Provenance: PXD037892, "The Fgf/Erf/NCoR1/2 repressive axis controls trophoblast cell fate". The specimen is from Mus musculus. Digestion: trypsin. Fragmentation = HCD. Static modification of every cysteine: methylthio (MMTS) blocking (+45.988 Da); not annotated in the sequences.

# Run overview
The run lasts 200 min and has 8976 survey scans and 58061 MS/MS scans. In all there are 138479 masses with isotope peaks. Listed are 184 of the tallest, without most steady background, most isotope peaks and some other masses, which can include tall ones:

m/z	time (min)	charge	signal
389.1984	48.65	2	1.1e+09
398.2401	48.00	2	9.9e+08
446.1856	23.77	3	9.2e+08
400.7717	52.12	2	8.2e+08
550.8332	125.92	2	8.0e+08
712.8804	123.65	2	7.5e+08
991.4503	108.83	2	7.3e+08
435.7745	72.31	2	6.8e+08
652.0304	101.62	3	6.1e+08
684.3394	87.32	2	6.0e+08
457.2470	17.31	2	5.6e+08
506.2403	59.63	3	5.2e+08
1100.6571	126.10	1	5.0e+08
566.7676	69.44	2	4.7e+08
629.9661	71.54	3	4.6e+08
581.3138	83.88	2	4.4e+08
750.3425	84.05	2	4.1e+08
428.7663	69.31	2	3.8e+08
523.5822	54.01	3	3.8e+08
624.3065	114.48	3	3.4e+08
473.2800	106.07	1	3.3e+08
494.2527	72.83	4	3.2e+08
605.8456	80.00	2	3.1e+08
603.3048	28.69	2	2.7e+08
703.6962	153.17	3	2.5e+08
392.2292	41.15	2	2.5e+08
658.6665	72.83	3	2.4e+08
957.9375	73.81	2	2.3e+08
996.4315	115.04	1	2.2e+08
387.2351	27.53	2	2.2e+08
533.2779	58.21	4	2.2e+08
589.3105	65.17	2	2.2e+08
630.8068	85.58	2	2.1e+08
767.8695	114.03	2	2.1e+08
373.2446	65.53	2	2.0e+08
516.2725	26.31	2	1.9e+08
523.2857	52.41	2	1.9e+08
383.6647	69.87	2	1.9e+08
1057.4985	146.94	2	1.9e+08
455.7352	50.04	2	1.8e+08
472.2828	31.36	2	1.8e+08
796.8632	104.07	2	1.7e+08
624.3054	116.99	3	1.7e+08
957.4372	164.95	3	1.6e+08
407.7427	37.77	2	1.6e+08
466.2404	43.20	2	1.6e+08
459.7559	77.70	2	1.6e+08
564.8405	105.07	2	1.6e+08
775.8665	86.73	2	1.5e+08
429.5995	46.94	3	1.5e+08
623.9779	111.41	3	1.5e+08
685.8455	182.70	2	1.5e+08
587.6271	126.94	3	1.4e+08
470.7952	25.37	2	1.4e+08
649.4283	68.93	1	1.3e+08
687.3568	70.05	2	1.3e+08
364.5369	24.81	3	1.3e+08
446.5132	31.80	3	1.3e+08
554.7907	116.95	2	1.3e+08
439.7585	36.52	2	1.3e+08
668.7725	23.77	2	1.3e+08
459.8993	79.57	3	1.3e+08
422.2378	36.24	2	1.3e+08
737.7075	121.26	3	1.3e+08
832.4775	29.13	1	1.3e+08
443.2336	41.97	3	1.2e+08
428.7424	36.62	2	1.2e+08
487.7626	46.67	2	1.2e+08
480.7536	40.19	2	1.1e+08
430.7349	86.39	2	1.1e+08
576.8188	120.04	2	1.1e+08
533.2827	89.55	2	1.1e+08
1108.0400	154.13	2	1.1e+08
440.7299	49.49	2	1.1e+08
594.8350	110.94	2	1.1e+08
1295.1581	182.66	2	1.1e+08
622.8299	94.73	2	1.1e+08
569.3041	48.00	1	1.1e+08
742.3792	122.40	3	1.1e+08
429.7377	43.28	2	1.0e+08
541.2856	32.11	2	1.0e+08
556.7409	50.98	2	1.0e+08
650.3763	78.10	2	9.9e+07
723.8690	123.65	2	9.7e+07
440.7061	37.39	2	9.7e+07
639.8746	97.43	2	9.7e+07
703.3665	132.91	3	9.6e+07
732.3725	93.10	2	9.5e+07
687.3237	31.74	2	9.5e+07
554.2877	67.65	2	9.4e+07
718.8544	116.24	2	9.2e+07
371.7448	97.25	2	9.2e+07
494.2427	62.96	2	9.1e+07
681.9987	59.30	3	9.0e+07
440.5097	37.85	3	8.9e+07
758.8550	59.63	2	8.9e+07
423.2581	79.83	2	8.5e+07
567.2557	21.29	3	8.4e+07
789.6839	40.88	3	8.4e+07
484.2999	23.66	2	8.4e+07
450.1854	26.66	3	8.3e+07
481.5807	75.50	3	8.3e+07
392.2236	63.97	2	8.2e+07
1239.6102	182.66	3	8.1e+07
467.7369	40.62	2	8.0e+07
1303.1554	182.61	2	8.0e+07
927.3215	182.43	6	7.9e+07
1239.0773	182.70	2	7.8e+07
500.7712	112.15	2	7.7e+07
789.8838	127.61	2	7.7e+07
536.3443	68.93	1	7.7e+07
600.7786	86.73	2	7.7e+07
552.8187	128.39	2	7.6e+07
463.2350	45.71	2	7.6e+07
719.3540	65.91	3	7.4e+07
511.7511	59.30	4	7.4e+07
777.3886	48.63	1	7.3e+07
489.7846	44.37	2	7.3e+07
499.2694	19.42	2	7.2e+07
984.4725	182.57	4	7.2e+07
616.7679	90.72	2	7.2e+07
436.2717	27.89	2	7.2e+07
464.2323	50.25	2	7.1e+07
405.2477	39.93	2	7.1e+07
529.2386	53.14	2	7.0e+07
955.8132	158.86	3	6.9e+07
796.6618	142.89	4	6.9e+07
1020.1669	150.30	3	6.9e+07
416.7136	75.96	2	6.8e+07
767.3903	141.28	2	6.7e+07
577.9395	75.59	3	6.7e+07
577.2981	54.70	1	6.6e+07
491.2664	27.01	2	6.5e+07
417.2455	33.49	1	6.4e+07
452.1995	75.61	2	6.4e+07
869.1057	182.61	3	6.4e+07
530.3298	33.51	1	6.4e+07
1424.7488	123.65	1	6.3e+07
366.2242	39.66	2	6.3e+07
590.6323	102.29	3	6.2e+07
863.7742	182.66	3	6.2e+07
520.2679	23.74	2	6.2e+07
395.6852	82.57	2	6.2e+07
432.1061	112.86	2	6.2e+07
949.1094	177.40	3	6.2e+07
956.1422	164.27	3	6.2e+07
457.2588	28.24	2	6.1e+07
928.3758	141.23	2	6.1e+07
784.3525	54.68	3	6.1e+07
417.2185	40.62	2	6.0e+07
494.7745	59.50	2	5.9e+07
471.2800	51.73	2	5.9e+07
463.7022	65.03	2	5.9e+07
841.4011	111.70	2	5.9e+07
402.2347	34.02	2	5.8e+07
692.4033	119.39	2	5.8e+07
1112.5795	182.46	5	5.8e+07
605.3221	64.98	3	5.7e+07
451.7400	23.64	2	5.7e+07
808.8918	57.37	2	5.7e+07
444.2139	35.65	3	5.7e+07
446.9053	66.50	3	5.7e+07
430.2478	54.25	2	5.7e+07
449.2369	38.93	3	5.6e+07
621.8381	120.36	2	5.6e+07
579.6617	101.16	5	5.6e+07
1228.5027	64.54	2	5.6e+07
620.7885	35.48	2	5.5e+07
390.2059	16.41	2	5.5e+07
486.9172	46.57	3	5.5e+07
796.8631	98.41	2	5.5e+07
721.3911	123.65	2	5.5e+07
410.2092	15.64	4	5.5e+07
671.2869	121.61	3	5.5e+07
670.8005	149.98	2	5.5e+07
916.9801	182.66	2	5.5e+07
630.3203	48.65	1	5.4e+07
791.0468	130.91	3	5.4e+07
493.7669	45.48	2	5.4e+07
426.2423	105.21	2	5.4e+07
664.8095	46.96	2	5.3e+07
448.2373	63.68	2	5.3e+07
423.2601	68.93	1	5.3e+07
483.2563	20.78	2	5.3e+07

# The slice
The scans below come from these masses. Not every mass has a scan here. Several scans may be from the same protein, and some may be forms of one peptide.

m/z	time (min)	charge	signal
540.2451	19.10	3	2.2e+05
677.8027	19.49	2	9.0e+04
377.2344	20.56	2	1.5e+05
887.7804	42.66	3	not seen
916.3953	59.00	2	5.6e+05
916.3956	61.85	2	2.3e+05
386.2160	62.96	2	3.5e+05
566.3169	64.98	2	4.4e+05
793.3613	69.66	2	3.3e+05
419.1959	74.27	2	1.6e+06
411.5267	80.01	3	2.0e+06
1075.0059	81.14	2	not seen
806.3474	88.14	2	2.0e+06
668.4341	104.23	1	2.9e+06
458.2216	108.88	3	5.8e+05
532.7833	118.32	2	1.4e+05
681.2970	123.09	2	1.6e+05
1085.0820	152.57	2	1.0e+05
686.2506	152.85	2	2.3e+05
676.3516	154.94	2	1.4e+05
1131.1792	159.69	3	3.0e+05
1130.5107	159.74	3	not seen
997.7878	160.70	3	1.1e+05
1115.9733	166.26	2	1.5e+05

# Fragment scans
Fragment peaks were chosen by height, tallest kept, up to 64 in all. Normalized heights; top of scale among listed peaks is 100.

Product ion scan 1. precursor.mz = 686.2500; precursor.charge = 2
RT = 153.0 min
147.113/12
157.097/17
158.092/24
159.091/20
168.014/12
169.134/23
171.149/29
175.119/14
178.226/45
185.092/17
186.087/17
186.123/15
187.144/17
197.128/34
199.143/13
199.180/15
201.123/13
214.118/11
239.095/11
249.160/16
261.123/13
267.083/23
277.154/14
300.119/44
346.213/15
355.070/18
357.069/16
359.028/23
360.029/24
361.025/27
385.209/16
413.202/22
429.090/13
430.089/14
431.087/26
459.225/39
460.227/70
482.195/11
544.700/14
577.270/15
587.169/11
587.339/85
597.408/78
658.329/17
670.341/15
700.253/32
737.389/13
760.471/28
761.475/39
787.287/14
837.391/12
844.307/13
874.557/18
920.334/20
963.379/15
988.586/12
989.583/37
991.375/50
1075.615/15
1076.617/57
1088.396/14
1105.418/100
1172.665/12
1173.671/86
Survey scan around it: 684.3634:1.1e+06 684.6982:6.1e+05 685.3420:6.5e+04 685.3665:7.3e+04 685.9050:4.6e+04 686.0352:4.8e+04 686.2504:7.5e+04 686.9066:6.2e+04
Fragment matches: 168.014 y1, 267.083 y2, 186.087 b2, 587.169 b5, 700.253 b6, 787.287 b7, 844.307 b8, 991.375 b9, 1105.418 b10, 1088.396 b10-NH3, 544.700 b10-NH3++, 158.092 a2, 963.379 a9
Suggested sequence: NACDHLSGFNVC (99%)

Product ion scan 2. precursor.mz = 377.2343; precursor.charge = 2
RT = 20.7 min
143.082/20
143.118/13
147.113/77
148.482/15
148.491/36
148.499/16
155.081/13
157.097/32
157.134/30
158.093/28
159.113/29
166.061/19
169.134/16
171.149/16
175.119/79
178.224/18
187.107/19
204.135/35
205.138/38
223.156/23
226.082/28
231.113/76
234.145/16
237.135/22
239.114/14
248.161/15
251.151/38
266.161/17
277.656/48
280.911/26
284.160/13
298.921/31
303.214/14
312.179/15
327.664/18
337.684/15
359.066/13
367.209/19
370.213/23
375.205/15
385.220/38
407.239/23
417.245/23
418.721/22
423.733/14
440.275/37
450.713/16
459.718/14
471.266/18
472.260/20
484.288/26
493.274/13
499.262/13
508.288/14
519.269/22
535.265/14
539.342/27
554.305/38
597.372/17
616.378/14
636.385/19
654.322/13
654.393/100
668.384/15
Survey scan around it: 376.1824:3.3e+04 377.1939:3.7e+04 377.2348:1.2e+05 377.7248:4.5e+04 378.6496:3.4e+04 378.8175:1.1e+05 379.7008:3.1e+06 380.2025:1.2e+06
Fragment matches: 147.113 y1, 248.161 y2, 385.220 y3, 484.288 y4, 597.372 y5, 654.393 y6, 157.097 b2, 367.209 y3-H2O, 636.385 y6-H2O, 407.239 GLVH internal
Suggested sequence: VGLVHTK (99%)

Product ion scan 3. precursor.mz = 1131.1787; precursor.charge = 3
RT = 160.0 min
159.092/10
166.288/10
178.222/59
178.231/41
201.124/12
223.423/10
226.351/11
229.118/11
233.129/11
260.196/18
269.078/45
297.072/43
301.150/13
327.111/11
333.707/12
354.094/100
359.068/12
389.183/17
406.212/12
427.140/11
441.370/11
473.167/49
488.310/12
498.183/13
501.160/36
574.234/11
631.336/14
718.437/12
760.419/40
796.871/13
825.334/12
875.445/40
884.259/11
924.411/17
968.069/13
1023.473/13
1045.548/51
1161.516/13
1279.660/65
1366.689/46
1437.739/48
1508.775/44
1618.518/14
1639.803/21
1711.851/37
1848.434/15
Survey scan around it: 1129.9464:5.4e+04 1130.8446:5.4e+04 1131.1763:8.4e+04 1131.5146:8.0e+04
Fragment matches: 260.196 y2, 488.310 y4, 760.419 y7, 875.445 y8, 1045.548 y10, 1279.660 y12, 1366.689 y13, 1437.739 y14, 1508.775 y15, 1639.803 y16, 297.072 b2, 354.094 b3, 501.160 b4, 631.336 y12-H2O++, 269.078 a2, 473.167 a4, 201.124 VT internal, 229.118 VE internal, 301.150 SNV internal
Suggested sequence: CFGFVTYSNVEEADAAMAASPHAVDGNTVELK as its M+2 isotope (90%)

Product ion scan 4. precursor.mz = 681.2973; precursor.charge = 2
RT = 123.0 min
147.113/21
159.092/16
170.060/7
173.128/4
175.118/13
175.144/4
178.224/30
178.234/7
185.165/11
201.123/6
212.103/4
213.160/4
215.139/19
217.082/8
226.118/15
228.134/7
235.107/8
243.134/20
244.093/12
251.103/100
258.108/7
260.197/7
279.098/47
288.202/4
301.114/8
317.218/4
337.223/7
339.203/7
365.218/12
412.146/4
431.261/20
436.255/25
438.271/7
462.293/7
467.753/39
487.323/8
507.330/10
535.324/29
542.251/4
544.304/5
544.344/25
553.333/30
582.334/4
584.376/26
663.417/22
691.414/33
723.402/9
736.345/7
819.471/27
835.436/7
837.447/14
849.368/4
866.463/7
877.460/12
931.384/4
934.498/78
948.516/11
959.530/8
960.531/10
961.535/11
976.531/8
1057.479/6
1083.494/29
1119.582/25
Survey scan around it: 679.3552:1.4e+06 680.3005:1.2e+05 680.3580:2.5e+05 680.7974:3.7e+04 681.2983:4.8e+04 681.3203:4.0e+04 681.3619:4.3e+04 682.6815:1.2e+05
Fragment matches: 147.113 y1, 260.197 y2, 462.293 y4, 723.402 y6, 837.447 y7, 934.498 y8, 467.753 y8++, 1083.494 y9, 542.251 y9++, 279.098 b2, 251.103 a2
Suggested sequence: DYCPNNFTTLK (99%)

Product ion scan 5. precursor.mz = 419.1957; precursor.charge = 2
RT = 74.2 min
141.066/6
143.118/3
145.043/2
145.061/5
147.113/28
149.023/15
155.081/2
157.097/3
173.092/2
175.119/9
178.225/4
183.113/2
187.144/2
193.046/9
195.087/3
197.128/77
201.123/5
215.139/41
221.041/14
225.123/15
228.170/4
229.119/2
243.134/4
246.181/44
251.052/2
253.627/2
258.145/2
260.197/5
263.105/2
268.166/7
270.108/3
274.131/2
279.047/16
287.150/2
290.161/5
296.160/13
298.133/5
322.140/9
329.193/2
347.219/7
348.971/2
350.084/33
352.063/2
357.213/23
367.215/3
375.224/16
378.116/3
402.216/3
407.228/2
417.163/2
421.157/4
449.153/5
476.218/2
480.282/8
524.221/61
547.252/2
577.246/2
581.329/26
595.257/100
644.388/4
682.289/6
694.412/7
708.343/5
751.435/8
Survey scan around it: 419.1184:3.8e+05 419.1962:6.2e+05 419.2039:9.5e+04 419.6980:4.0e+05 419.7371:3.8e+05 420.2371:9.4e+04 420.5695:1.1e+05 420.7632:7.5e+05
Fragment matches: 147.113 y1, 246.181 y2, 375.224 y3, 524.221 y4, 595.257 y5, 298.133 y5++, 708.343 y6, 243.134 b2, 228.170 y2-H2O, 357.213 y3-H2O, 577.246 y5-H2O, 225.123 b2-H2O, 296.160 b3-H2O, 215.139 a2, 193.046 AC-CO internal, 201.123 EV-CO internal, 221.041 AC internal, 229.119 EV internal, 251.052 CE-CO internal, 279.047 CE internal, 350.084 ACE internal, 378.116 CEV internal, 449.153 ACEV internal
Suggested sequence: ELACEVK (99%)

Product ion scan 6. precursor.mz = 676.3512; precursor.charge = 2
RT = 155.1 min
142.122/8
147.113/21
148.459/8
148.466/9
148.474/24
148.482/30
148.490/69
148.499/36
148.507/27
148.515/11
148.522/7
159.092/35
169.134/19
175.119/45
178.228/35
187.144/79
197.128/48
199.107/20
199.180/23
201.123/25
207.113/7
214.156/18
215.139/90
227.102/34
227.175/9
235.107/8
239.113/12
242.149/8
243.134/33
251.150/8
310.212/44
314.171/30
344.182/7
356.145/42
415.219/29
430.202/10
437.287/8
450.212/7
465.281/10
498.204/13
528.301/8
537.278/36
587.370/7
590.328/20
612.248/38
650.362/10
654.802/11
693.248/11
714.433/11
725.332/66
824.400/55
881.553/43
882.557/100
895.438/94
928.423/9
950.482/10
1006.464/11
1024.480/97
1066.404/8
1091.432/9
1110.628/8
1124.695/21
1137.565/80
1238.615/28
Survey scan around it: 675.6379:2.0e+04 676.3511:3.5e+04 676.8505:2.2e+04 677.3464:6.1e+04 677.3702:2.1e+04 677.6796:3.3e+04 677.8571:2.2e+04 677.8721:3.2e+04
Fragment matches: 147.113 y1, 498.204 y4, 612.248 y5, 725.332 y6, 824.400 y7, 895.438 y8, 1024.480 y9, 1137.565 y10, 1238.615 y11, 215.139 b2, 528.301 b5, 1006.464 y9-H2O, 197.128 b2-H2O, 310.212 b3-H2O, 187.144 a2, 243.134 LE internal, 314.171 LEA internal, 344.182 TLE internal, 415.219 TLEA internal
Suggested sequence: ITLEAVLNTTCK (99%)

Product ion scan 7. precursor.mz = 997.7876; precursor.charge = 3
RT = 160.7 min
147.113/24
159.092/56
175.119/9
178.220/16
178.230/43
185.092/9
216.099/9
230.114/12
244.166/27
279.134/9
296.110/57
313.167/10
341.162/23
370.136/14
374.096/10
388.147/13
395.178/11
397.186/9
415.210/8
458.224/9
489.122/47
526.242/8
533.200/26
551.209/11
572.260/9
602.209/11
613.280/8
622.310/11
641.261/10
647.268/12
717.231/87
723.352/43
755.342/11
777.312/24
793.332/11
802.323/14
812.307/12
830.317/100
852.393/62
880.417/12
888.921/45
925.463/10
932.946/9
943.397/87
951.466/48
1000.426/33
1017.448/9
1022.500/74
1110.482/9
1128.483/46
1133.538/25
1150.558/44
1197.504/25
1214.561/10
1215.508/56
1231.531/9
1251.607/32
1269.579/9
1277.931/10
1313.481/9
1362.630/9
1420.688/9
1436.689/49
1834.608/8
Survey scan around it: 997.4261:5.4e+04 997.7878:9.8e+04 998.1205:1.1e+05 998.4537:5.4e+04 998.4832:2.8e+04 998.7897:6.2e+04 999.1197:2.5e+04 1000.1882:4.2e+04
Fragment matches: 147.113 y1, 296.110 y2, 395.178 y3, 622.310 y5, 723.352 y6, 852.393 y7, 951.466 y8, 1022.500 y9, 1150.558 y10, 1251.607 y11, 1436.689 y13, 888.921 y16++, 374.096 b3, 489.122 b4, 602.209 b5, 717.231 b6, 830.317 b7, 943.397 b8, 1000.426 b9, 1128.483 b10, 1215.508 b11, 1133.538 y10-NH3, 1362.630 y12-NH3, 880.417 y16-NH3++, 812.307 b7-H2O, 1110.482 b10-H2O, 1197.504 b11-H2O, 802.323 a7, 185.092 SP internal, 216.099 QS internal, 230.114 QT internal, 341.162 PGW internal, 458.224 ETNI internal, 526.242 PGWGQ internal, 159.092 Imm-W
Suggested sequence: SCHDLDLLGQSPGWGQTQAVETNIVCK (99%)

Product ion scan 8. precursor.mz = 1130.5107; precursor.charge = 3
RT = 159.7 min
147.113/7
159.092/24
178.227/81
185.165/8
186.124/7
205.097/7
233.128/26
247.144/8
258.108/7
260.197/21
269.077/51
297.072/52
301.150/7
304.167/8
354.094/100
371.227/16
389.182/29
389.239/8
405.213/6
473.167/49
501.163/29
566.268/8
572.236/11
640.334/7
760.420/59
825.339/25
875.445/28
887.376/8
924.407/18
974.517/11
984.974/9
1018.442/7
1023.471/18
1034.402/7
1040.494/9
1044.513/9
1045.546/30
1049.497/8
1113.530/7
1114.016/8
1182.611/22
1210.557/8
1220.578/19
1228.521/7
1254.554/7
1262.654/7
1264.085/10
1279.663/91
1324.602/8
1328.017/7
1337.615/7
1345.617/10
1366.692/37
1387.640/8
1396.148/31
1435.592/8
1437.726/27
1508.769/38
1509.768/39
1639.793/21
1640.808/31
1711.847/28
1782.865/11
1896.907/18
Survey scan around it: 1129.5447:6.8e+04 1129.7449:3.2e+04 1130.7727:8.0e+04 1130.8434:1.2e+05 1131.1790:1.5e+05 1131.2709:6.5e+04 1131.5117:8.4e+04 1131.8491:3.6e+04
Fragment matches: 147.113 y1, 260.197 y2, 389.239 y3, 760.420 y7, 875.445 y8, 974.517 y9, 1045.546 y10, 1182.611 y11, 1279.663 y12, 640.334 y12++, 1366.692 y13, 1437.726 y14, 1508.769 y15, 1896.907 y19, 1113.530 y22++, 297.072 b2, 354.094 b3, 501.163 b4, 371.227 y3-H2O, 1040.494 y21-NH3++, 269.077 a2, 473.167 a4, 205.097 FG internal, 247.144 FV internal, 258.108 ADA internal, 301.150 SNV internal, 304.167 GFV internal, 405.213 GFVT internal, 1509.768 y15 isotope
Suggested sequence: CFGFVTYSNVEEADAAMAASPHAVDGNTVELK (99%)

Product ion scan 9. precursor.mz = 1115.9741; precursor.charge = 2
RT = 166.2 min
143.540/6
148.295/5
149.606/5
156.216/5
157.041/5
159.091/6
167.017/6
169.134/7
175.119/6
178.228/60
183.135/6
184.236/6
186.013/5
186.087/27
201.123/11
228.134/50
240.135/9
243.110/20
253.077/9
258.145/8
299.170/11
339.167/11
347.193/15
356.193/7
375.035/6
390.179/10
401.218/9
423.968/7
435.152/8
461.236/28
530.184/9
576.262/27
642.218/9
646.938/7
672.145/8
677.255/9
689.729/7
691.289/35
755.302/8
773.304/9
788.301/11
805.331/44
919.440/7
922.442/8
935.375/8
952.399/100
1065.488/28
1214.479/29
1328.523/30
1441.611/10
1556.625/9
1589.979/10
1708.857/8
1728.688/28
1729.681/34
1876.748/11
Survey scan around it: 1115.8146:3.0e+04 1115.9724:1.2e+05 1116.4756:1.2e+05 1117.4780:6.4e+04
Fragment matches: 347.193 y3, 461.236 y4, 576.262 y5, 691.289 y6, 805.331 y7, 952.399 y8, 1065.488 y9, 1214.479 y10, 1328.523 y11, 1441.611 y12, 1556.625 y13, 1728.688 y15, 228.134 b2, 299.170 b3, 356.193 b4, 258.145 y2-H2O, 788.301 y7-NH3, 935.375 y8-NH3, 339.167 b4-NH3, 773.304 b8-NH3, 186.087 NA internal, 243.110 NAG internal, 390.179 NAGF internal, 435.152 FGDD internal, 1729.681 y15 isotope
Suggested sequence: INAGFGDDLNCIFNDDNAEK (99%)

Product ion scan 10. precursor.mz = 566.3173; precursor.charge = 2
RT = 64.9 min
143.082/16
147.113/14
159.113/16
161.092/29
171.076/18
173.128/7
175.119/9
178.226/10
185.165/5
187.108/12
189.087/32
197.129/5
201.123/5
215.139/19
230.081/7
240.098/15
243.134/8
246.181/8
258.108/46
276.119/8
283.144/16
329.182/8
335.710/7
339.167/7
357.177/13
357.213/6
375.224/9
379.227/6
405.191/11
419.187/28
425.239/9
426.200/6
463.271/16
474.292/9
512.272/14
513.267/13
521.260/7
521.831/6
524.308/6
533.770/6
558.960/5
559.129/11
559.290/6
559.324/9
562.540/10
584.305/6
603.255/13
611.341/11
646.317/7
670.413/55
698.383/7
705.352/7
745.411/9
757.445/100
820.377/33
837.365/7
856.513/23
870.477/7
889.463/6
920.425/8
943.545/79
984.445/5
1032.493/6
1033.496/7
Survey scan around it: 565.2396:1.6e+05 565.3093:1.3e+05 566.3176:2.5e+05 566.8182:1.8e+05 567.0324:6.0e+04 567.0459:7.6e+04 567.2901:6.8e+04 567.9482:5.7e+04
Fragment matches: 147.113 y1, 246.181 y2, 375.224 y3, 474.292 y4, 670.413 y6, 335.710 y6++, 757.445 y7, 379.227 y7++, 856.513 y8, 943.545 y9, 189.087 b2, 276.119 b3, 357.213 y3-H2O, 463.271 y9-H2O++, 171.076 b2-H2O, 258.108 b3-H2O, 357.177 b4-H2O, 161.092 a2, 159.113 SV-CO internal, 187.108 SV internal, 197.129 PV internal, 425.239 PVVE internal, 524.308 PVVEV internal
Suggested sequence: STSVSPVVEVK (99%)

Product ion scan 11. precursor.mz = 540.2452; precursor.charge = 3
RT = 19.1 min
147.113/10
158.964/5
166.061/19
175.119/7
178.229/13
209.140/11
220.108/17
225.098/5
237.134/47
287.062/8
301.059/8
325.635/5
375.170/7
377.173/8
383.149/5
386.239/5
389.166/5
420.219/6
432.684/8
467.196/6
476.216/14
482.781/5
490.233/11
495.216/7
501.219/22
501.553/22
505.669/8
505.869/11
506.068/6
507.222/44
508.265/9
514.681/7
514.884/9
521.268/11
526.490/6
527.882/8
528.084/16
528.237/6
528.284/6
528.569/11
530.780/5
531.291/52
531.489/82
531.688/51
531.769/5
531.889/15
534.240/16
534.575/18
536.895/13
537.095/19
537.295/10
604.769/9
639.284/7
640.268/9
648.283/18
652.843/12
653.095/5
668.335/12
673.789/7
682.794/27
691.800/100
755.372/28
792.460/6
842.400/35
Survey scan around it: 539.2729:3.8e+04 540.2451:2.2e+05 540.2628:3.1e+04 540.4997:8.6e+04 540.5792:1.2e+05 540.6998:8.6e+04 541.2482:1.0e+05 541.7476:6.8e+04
Fragment matches: 175.119 y1, 420.219 y4, 521.268 y5, 668.335 y6, 755.372 y7, 842.400 y8, 490.233 y9++, 604.769 y12++, 648.283 y13++, 691.800 y14++, 507.222 y15+++, 237.134 b2, 640.268 b7, 389.166 b8++, 432.684 b9++, 639.284 y13-H2O++, 682.794 y14-H2O++, 467.196 b10-H2O++, 209.140 a2, 534.240 precursor-H2O+++, 225.098 HS internal, 534.575 precursor-H2O+++ isotope
Suggested sequence: VHSSGGDHSSFTSGTR (99%)

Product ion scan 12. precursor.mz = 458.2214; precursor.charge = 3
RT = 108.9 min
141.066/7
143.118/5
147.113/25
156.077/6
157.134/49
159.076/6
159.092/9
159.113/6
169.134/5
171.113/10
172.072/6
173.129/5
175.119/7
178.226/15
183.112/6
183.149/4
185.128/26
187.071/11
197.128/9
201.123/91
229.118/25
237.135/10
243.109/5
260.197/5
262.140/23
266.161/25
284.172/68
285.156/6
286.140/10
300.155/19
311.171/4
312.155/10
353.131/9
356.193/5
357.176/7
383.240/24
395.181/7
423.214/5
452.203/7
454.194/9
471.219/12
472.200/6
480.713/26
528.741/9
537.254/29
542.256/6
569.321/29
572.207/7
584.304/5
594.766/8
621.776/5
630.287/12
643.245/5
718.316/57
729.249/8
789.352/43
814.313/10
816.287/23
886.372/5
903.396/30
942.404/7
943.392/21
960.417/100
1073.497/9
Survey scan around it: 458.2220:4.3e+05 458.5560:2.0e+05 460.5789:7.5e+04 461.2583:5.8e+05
Fragment matches: 147.113 y1, 284.172 y2, 383.240 y3, 569.321 y4, 718.316 y5, 789.352 y6, 395.181 y6++, 903.396 y7, 452.203 y7++, 960.417 y8, 480.713 y8++, 1073.497 y9, 537.254 y9++, 594.766 y10++, 630.287 y11++, 185.128 b2, 300.155 b3, 584.304 b6, 266.161 y2-H2O, 886.372 y7-NH3, 943.392 y8-NH3, 472.200 y8-NH3++, 528.741 y9-NH3++, 621.776 y11-NH3++, 157.134 a2, 143.118 LG-CO internal, 159.076 AD-CO internal, 171.113 LG internal, 172.072 GN internal, 187.071 AD internal, 201.123 DL-CO internal, 229.118 DL internal, 237.135 VH internal, 243.109 GNA internal, 285.156 LGN internal, 286.140 DLG internal, 356.193 LGNA internal, 357.176 ADLG internal, 423.214 WVH internal, 572.207 CWVH internal, 159.092 Imm-W
Suggested sequence: IADLGNACWVHK (99%)

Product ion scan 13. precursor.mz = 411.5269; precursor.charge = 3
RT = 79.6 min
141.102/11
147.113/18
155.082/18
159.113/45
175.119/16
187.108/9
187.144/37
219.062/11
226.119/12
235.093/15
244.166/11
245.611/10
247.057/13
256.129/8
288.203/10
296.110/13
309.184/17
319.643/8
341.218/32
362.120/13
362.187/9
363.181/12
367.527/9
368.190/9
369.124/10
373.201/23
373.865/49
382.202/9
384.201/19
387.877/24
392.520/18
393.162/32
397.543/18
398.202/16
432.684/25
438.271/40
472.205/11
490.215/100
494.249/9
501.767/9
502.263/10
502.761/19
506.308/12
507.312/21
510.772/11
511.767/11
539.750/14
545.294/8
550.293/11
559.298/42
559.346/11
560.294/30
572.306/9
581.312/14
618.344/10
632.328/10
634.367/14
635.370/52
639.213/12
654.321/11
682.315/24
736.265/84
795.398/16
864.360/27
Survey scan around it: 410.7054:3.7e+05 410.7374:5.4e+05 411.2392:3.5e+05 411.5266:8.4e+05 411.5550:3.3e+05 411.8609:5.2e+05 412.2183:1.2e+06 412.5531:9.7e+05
Fragment matches: 147.113 y1, 296.110 y2, 393.162 y3, 490.215 y4, 245.611 y4++, 639.213 y5, 736.265 y6, 864.360 y7, 432.684 y7++, 539.750 y9++, 392.520 y10+++, 155.082 b2, 256.129 b3, 472.205 y4-H2O, 363.181 b7-H2O++
Suggested sequence: GPTIKPCPPCK (99%)

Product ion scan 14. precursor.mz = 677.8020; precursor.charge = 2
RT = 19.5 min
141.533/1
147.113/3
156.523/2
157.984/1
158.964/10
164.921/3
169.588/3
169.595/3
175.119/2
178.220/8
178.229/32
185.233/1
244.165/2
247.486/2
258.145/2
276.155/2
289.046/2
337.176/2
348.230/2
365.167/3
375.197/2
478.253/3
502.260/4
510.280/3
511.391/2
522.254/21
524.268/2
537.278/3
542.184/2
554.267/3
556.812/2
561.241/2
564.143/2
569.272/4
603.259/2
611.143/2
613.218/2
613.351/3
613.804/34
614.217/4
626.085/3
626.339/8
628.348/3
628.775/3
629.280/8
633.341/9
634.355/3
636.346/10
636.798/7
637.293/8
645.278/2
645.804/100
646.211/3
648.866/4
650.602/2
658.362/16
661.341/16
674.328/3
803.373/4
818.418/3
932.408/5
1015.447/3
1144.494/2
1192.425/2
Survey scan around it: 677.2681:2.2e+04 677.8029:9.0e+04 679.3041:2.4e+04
Fragment matches: 147.113 y1, 276.155 y2, 561.241 b4, 674.328 b5, 803.373 b6, 932.408 b7, 258.145 y2-H2O, 1015.447 b8-CH4SO, 1144.494 b9-CH4SO, 645.804 precursor-CH4SO++
Suggested sequence: RM(+15.99)QEIEEM(+15.99)EK (90%)

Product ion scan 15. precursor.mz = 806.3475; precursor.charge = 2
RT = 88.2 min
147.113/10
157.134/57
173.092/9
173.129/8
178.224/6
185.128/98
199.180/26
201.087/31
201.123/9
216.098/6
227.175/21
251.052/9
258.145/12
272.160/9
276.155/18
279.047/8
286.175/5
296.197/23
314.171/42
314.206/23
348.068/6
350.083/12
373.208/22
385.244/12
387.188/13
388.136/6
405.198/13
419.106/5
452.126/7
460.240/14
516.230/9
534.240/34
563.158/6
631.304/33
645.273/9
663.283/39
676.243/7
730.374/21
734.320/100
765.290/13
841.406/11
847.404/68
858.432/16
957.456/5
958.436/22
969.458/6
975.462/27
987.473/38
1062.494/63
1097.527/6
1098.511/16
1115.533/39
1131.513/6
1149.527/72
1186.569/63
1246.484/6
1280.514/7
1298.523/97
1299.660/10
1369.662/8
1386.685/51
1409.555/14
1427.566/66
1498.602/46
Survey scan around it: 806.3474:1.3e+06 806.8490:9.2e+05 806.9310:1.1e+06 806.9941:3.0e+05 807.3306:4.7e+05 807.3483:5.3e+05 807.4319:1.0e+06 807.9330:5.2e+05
Fragment matches: 147.113 y1, 276.155 y2, 405.198 y3, 534.240 y4, 663.283 y5, 734.320 y6, 847.404 y7, 975.462 y8, 1062.494 y9, 1149.527 y10, 1298.523 y11, 1427.566 y12, 1498.602 y13, 185.128 b2, 314.171 b3, 765.290 b7, 258.145 y2-H2O, 387.188 y3-H2O, 516.230 y4-H2O, 645.273 y5-H2O, 957.456 y8-H2O, 958.436 y8-NH3, 1131.513 y10-H2O, 1280.514 y11-H2O, 1409.555 y12-H2O, 157.134 a2, 286.175 a3, 173.092 AE-CO internal, 201.087 AE internal, 216.098 SQ internal, 251.052 EC-CO internal, 279.047 EC internal, 350.083 AEC internal, 388.136 EEE internal, 452.126 CSSQ internal
Suggested sequence: IAECSSQLAEEEEK (99%)
Further peaks fit a co-eluting peptide: ILSLAQEQVGNSPEK, 2+, precursor 806.93. Ions: 227.175 b2, 314.206 b3, 373.208 y3, 460.240 y4, 631.304 y6, 730.374 y7, 858.432 y8, 987.473 y9, 1115.533 y10, 1186.569 y11, 1299.660 y12, 1386.685 y13

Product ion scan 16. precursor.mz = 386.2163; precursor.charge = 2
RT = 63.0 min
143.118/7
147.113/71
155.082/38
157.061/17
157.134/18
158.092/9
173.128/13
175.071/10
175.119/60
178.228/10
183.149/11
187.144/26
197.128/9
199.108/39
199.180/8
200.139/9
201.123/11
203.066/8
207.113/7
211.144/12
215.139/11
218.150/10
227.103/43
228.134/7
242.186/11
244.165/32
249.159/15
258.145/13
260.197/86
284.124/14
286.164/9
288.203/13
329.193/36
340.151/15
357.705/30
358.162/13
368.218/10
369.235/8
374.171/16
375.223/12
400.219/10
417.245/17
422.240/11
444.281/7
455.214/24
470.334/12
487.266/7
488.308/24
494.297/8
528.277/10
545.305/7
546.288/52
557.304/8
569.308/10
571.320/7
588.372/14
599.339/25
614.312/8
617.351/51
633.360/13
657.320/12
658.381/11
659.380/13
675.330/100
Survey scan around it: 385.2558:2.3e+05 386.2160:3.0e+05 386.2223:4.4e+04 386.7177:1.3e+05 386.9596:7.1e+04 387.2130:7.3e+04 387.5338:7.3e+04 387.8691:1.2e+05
Fragment matches: 147.113 y1, 260.197 y2, 375.223 y3, 488.308 y4, 617.351 y5, 357.705 y6++, 155.082 b2, 284.124 b3, 242.186 y2-H2O, 599.339 y5-H2O, 340.151 ELD-H2O internal, 358.162 ELD internal, 455.214 PELD internal
Suggested sequence: GPELDLK (98%)

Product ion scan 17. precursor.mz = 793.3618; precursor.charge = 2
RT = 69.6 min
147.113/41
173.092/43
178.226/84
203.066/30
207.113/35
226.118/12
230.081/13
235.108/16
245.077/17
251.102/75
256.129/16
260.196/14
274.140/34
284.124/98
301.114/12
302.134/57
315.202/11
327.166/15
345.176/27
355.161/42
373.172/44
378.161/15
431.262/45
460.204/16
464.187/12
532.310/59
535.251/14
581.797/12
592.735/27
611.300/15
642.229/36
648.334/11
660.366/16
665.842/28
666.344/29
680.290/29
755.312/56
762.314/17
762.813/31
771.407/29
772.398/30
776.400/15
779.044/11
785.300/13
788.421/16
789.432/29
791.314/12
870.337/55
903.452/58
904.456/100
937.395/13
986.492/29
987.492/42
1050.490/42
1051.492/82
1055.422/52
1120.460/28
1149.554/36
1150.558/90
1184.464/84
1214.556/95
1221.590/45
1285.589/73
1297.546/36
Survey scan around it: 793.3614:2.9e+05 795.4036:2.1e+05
Fragment matches: -
Suggested sequence: unidentified

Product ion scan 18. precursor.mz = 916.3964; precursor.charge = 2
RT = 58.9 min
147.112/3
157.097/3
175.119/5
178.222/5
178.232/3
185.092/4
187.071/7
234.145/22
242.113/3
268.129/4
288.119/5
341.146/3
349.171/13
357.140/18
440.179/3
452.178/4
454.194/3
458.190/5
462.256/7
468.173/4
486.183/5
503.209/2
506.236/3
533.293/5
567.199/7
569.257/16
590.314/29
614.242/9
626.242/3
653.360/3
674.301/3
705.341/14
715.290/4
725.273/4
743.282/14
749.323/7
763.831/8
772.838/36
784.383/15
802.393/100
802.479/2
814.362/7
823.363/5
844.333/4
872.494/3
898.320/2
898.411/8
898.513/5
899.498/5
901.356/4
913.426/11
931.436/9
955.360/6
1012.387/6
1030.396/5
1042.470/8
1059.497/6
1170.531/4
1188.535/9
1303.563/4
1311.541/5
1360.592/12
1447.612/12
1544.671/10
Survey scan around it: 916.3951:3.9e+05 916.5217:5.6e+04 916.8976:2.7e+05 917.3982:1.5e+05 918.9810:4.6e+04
Fragment matches: 147.112 y1, 234.145 y2, 349.171 y3, 462.256 y4, 533.293 y5, 590.314 y6, 705.341 y7, 802.393 y8, 931.436 y9, 1059.497 y10, 1188.535 y11, 1303.563 y12, 1360.592 y13, 1447.612 y14, 1544.671 y15, 772.838 y15++, 823.363 y16++, 187.071 b2, 288.119 b3, 901.356 b9, 1030.396 b10, 784.383 y8-H2O, 913.426 y9-H2O, 1042.470 y10-NH3, 1170.531 y11-H2O, 763.831 y15-H2O++, 814.362 y16-H2O++, 454.194 b5-H2O, 626.242 b7-H2O, 1012.387 b10-H2O, 157.097 PS-CO internal, 185.092 PS internal, 242.113 PSG internal, 341.146 PN(+0.98)GA internal, 357.140 PSGD internal, 486.183 PSGDE internal, 569.257 PN(+0.98)GALD internal, 614.242 PSGDEQ internal
Suggested sequence: ADTPSGDEQEPN(+0.98)GALDSK (99%)

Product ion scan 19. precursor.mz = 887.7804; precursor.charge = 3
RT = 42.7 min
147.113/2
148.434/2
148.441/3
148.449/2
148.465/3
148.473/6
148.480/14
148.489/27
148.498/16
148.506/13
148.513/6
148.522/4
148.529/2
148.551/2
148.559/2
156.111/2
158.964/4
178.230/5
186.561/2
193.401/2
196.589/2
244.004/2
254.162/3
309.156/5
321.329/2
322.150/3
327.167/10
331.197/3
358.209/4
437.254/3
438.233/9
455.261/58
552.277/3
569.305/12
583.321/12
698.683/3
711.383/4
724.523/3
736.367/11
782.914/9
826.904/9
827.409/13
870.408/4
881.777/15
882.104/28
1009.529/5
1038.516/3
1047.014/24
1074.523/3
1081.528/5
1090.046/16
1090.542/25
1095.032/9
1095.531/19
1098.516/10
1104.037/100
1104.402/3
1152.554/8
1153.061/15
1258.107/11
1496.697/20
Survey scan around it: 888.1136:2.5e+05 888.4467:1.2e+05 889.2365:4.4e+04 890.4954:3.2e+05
Fragment matches: 147.113 y1, 358.209 y3, 455.261 y4, 569.305 y5, 1009.529 y9, 583.321 y10++, 254.162 b2, 1098.516 b9, 1496.697 b13, 826.904 b14++, 1047.014 b18++, 1104.037 b19++, 1152.554 b20++, 1258.107 b22++, 437.254 y4-H2O, 438.233 y4-NH3, 552.277 y5-NH3, 1074.523 y19-H2O++, 736.367 b6-NH3, 1095.032 b19-H2O++, 1095.531 b19-NH3++, 881.777 precursor-H2O+++, 882.104 precursor-NH3+++, 309.156 NPP internal, 827.409 b14++ isotope, 1153.061 b20++ isotope
Suggested sequence: RPNKQEESESPVDRPLTENPPNK (90%)

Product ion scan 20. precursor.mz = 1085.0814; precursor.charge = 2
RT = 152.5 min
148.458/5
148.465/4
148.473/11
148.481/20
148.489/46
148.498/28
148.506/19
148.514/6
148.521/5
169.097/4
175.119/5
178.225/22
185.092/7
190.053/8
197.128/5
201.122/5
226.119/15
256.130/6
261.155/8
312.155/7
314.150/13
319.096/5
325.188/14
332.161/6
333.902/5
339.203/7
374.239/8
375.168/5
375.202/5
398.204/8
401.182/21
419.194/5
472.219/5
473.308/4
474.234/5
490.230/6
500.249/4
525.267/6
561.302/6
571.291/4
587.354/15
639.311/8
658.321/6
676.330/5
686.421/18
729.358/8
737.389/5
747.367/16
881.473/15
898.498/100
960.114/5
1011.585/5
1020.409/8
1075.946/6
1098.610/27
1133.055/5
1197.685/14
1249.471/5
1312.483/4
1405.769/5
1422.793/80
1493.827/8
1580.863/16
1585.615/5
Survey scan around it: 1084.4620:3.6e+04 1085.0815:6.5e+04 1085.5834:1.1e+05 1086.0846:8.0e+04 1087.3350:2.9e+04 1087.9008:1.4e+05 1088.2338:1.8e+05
Fragment matches: 374.239 y3, 473.308 y4, 587.354 y5, 686.421 y6, 898.498 y8, 1011.585 y9, 1098.610 y10, 1197.685 y11, 1422.793 y13, 1493.827 y14, 1580.863 y15, 169.097 b2, 256.130 b3, 490.230 b5, 676.330 b7, 747.367 b8, 881.473 y8-NH3, 1405.769 y13-NH3, 472.219 b5-H2O, 571.291 b6-H2O, 658.321 b7-H2O, 729.358 b8-H2O, 185.092 PS internal, 201.122 SI internal, 226.119 PQ internal, 312.155 PDV internal, 314.150 PSF-H2O internal, 325.188 PQV internal, 332.161 PSF internal, 419.194 PSFS internal, 525.267 PDVNV internal, 639.311 PDVNVN internal
Suggested sequence: APSFSVSAPQVSIPDVNVNLK (99%)

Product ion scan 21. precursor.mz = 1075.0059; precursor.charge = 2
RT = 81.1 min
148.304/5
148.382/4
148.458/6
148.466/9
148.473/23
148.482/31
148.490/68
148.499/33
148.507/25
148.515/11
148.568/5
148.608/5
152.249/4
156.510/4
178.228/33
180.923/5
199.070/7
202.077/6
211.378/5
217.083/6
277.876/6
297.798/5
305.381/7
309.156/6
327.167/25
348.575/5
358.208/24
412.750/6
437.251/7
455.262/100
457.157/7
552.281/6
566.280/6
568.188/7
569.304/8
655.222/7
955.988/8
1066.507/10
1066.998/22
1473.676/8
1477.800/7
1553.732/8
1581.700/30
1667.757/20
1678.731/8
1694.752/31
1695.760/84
Compared with scan 19, the neutral mass is about 512.32 Da lighter. Recurring here: scan 19's y3, y4 and y5.
Fragment matches: 358.208 y3, 455.262 y4, 569.304 y5, 457.157 b4, 1694.752 b15, 437.251 y4-H2O, 552.281 y5-NH3, 568.188 b5-H2O, 655.222 b6-H2O, 309.156 NPP internal
Suggested sequence: (-17.03)-QEESESPVDRPLTENPPNK (60%)

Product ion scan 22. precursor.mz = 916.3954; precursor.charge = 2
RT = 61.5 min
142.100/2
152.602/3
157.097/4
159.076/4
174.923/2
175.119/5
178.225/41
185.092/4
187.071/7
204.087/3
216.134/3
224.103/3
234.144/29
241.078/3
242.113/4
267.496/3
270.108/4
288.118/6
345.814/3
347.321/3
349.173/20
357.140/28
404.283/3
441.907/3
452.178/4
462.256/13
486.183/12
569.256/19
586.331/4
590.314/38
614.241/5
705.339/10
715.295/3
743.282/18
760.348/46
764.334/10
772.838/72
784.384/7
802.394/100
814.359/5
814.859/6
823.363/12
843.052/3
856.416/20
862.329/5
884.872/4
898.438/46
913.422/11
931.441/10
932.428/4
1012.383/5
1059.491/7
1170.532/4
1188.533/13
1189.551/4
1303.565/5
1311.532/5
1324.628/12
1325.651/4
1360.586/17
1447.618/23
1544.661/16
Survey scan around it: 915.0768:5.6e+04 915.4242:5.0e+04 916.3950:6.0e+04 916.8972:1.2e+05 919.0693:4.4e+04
Same precursor as scan 18, but 3 min later. The peaks in common include that scan's y10, y11, y12, y13, y14, y15, y15++ and y16++.
Fragment matches: 234.144 y2, 349.173 y3, 462.256 y4, 590.314 y6, 705.339 y7, 802.394 y8, 931.441 y9, 1059.491 y10, 1188.533 y11, 1303.565 y12, 1360.586 y13, 1447.618 y14, 1544.661 y15, 772.838 y15++, 823.363 y16++, 187.071 b2, 288.118 b3, 216.134 y2-H2O, 784.384 y8-H2O, 913.422 y9-H2O, 1170.532 y11-H2O, 814.359 y16-H2O++, 270.108 b3-H2O, 1012.383 b10-H2O, 159.076 a2, 157.097 PS-CO internal, 185.092 PS internal, 224.103 PSG-H2O internal, 242.113 PSG internal, 357.140 PSGD internal, 486.183 PSGDE internal, 569.256 PN(+0.98)GALD internal, 614.241 PSGDEQ internal, 814.859 y16-H2O++ isotope
Suggested sequence: ADTPSGDEQEPN(+0.98)GALDSK (99%)

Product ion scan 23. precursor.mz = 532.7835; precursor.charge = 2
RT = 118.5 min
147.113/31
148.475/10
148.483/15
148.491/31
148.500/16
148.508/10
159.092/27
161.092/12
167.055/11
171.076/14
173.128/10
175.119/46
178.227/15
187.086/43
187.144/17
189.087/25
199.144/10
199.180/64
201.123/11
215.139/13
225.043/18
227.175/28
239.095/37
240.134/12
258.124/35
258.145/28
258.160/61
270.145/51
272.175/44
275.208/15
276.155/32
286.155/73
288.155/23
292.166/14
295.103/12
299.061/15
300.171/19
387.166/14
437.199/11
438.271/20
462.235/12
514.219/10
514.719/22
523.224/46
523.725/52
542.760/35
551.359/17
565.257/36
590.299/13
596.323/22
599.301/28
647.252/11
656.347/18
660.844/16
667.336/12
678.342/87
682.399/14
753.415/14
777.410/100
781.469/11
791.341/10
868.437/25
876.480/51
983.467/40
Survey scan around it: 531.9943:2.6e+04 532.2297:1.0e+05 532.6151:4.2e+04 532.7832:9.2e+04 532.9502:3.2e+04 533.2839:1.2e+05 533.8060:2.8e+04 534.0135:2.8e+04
Fragment matches: 175.119 y1, 437.199 y3, 565.257 y4, 678.342 y5, 777.410 y6, 876.480 y7, 189.087 b2, 288.155 b3, 171.076 b2-H2O, 270.145 b3-H2O, 161.092 a2
Suggested sequence: STVVLQCLR (99%)
Further peaks fit a co-eluting peptide: VWILTDDSDIYKK, 3+, precursor 532.62. Ions: 147.113 y1, 275.208 y2, 286.155 b2, 438.271 y3, 753.415 y6, 868.437 y7, 983.467 y8

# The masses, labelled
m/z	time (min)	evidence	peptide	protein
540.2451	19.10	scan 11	VHSSGGDHSSFTSGTR	Znf318
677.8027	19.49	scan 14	RM(+15.99)QEIEEM(+15.99)EK	Srpk1
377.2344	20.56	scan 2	VGLVHTK	Sh3bp4
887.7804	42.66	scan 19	RPNKQEESESPVDRPLTENPPNK	Srpk1
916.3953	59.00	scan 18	ADTPSGDEQEPN(+0.98)GALDSK	Srpk1
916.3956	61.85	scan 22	ADTPSGDEQEPN(+0.98)GALDSK	Srpk1
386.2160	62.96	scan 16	GPELDLK	Ahnak
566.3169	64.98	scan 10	STSVSPVVEVK	Sh3bp4
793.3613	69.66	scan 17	unknown	-
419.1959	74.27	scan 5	ELACEVK	Myh10
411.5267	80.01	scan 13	GPTIKPCPPCK	Igh (or a close relative)
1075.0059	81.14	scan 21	(-17.03)-QEESESPVDRPLTENPPNK (uncertain)	Srpk1, if the peptide is right
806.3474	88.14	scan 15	IAECSSQLAEEEEK	Myh10
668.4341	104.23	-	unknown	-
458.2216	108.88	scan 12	IADLGNACWVHK	Srpk1 (or a close relative)
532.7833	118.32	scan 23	STVVLQCLR	Sh3bp4
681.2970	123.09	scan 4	DYCPNNFTTLK	Sh3bp4
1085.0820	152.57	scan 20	APSFSVSAPQVSIPDVNVNLK	Ahnak
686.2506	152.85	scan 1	NACDHLSGFNVC	Sf3b6
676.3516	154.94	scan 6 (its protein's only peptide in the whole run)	ITLEAVLNTTCK	Zcchc17 (rests on one peptide)
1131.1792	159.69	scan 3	CFGFVTYSNVEEADAAMAASPHAVDGNTVELK as its M+2 isotope	Hnrnpa0
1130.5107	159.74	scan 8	CFGFVTYSNVEEADAAMAASPHAVDGNTVELK	Hnrnpa0
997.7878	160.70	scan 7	SCHDLDLLGQSPGWGQTQAVETNIVCK	Sh3bp4
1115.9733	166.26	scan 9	INAGFGDDLNCIFNDDNAEK	Polr2a

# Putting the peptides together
- Scans 2, 4, 7, 10 and 23: 5 peptides of SH3 domain-binding protein 4 (Sh3bp4, Q921I6). These scans cover residues 65-75, 295-321, 370-380, 408-416 and 710-716 of its 962 residues.
- Scans 5 and 15: 2 peptides of Myosin-10 (Myh10, Q61879). These scans cover residues 1008-1021 and 1235-1241 of its 1976 residues.
- Scans 12, 14, 18, 19 and 22: 4 peptides of SRSF protein kinase 1 (Srpk1, O70551). These scans cover residues 285-294, 302-324, 446-463 and 488-499 of its 648 residues. 1 of the peptides could also come from a close relative. Scan 21 may belong here too.
- Scans 16 and 20: 2 peptides of AHNAK nucleoprotein (Ahnak, E9Q616). These scans cover residues 2327-2333 and 4964-4984 of its 5656 residues.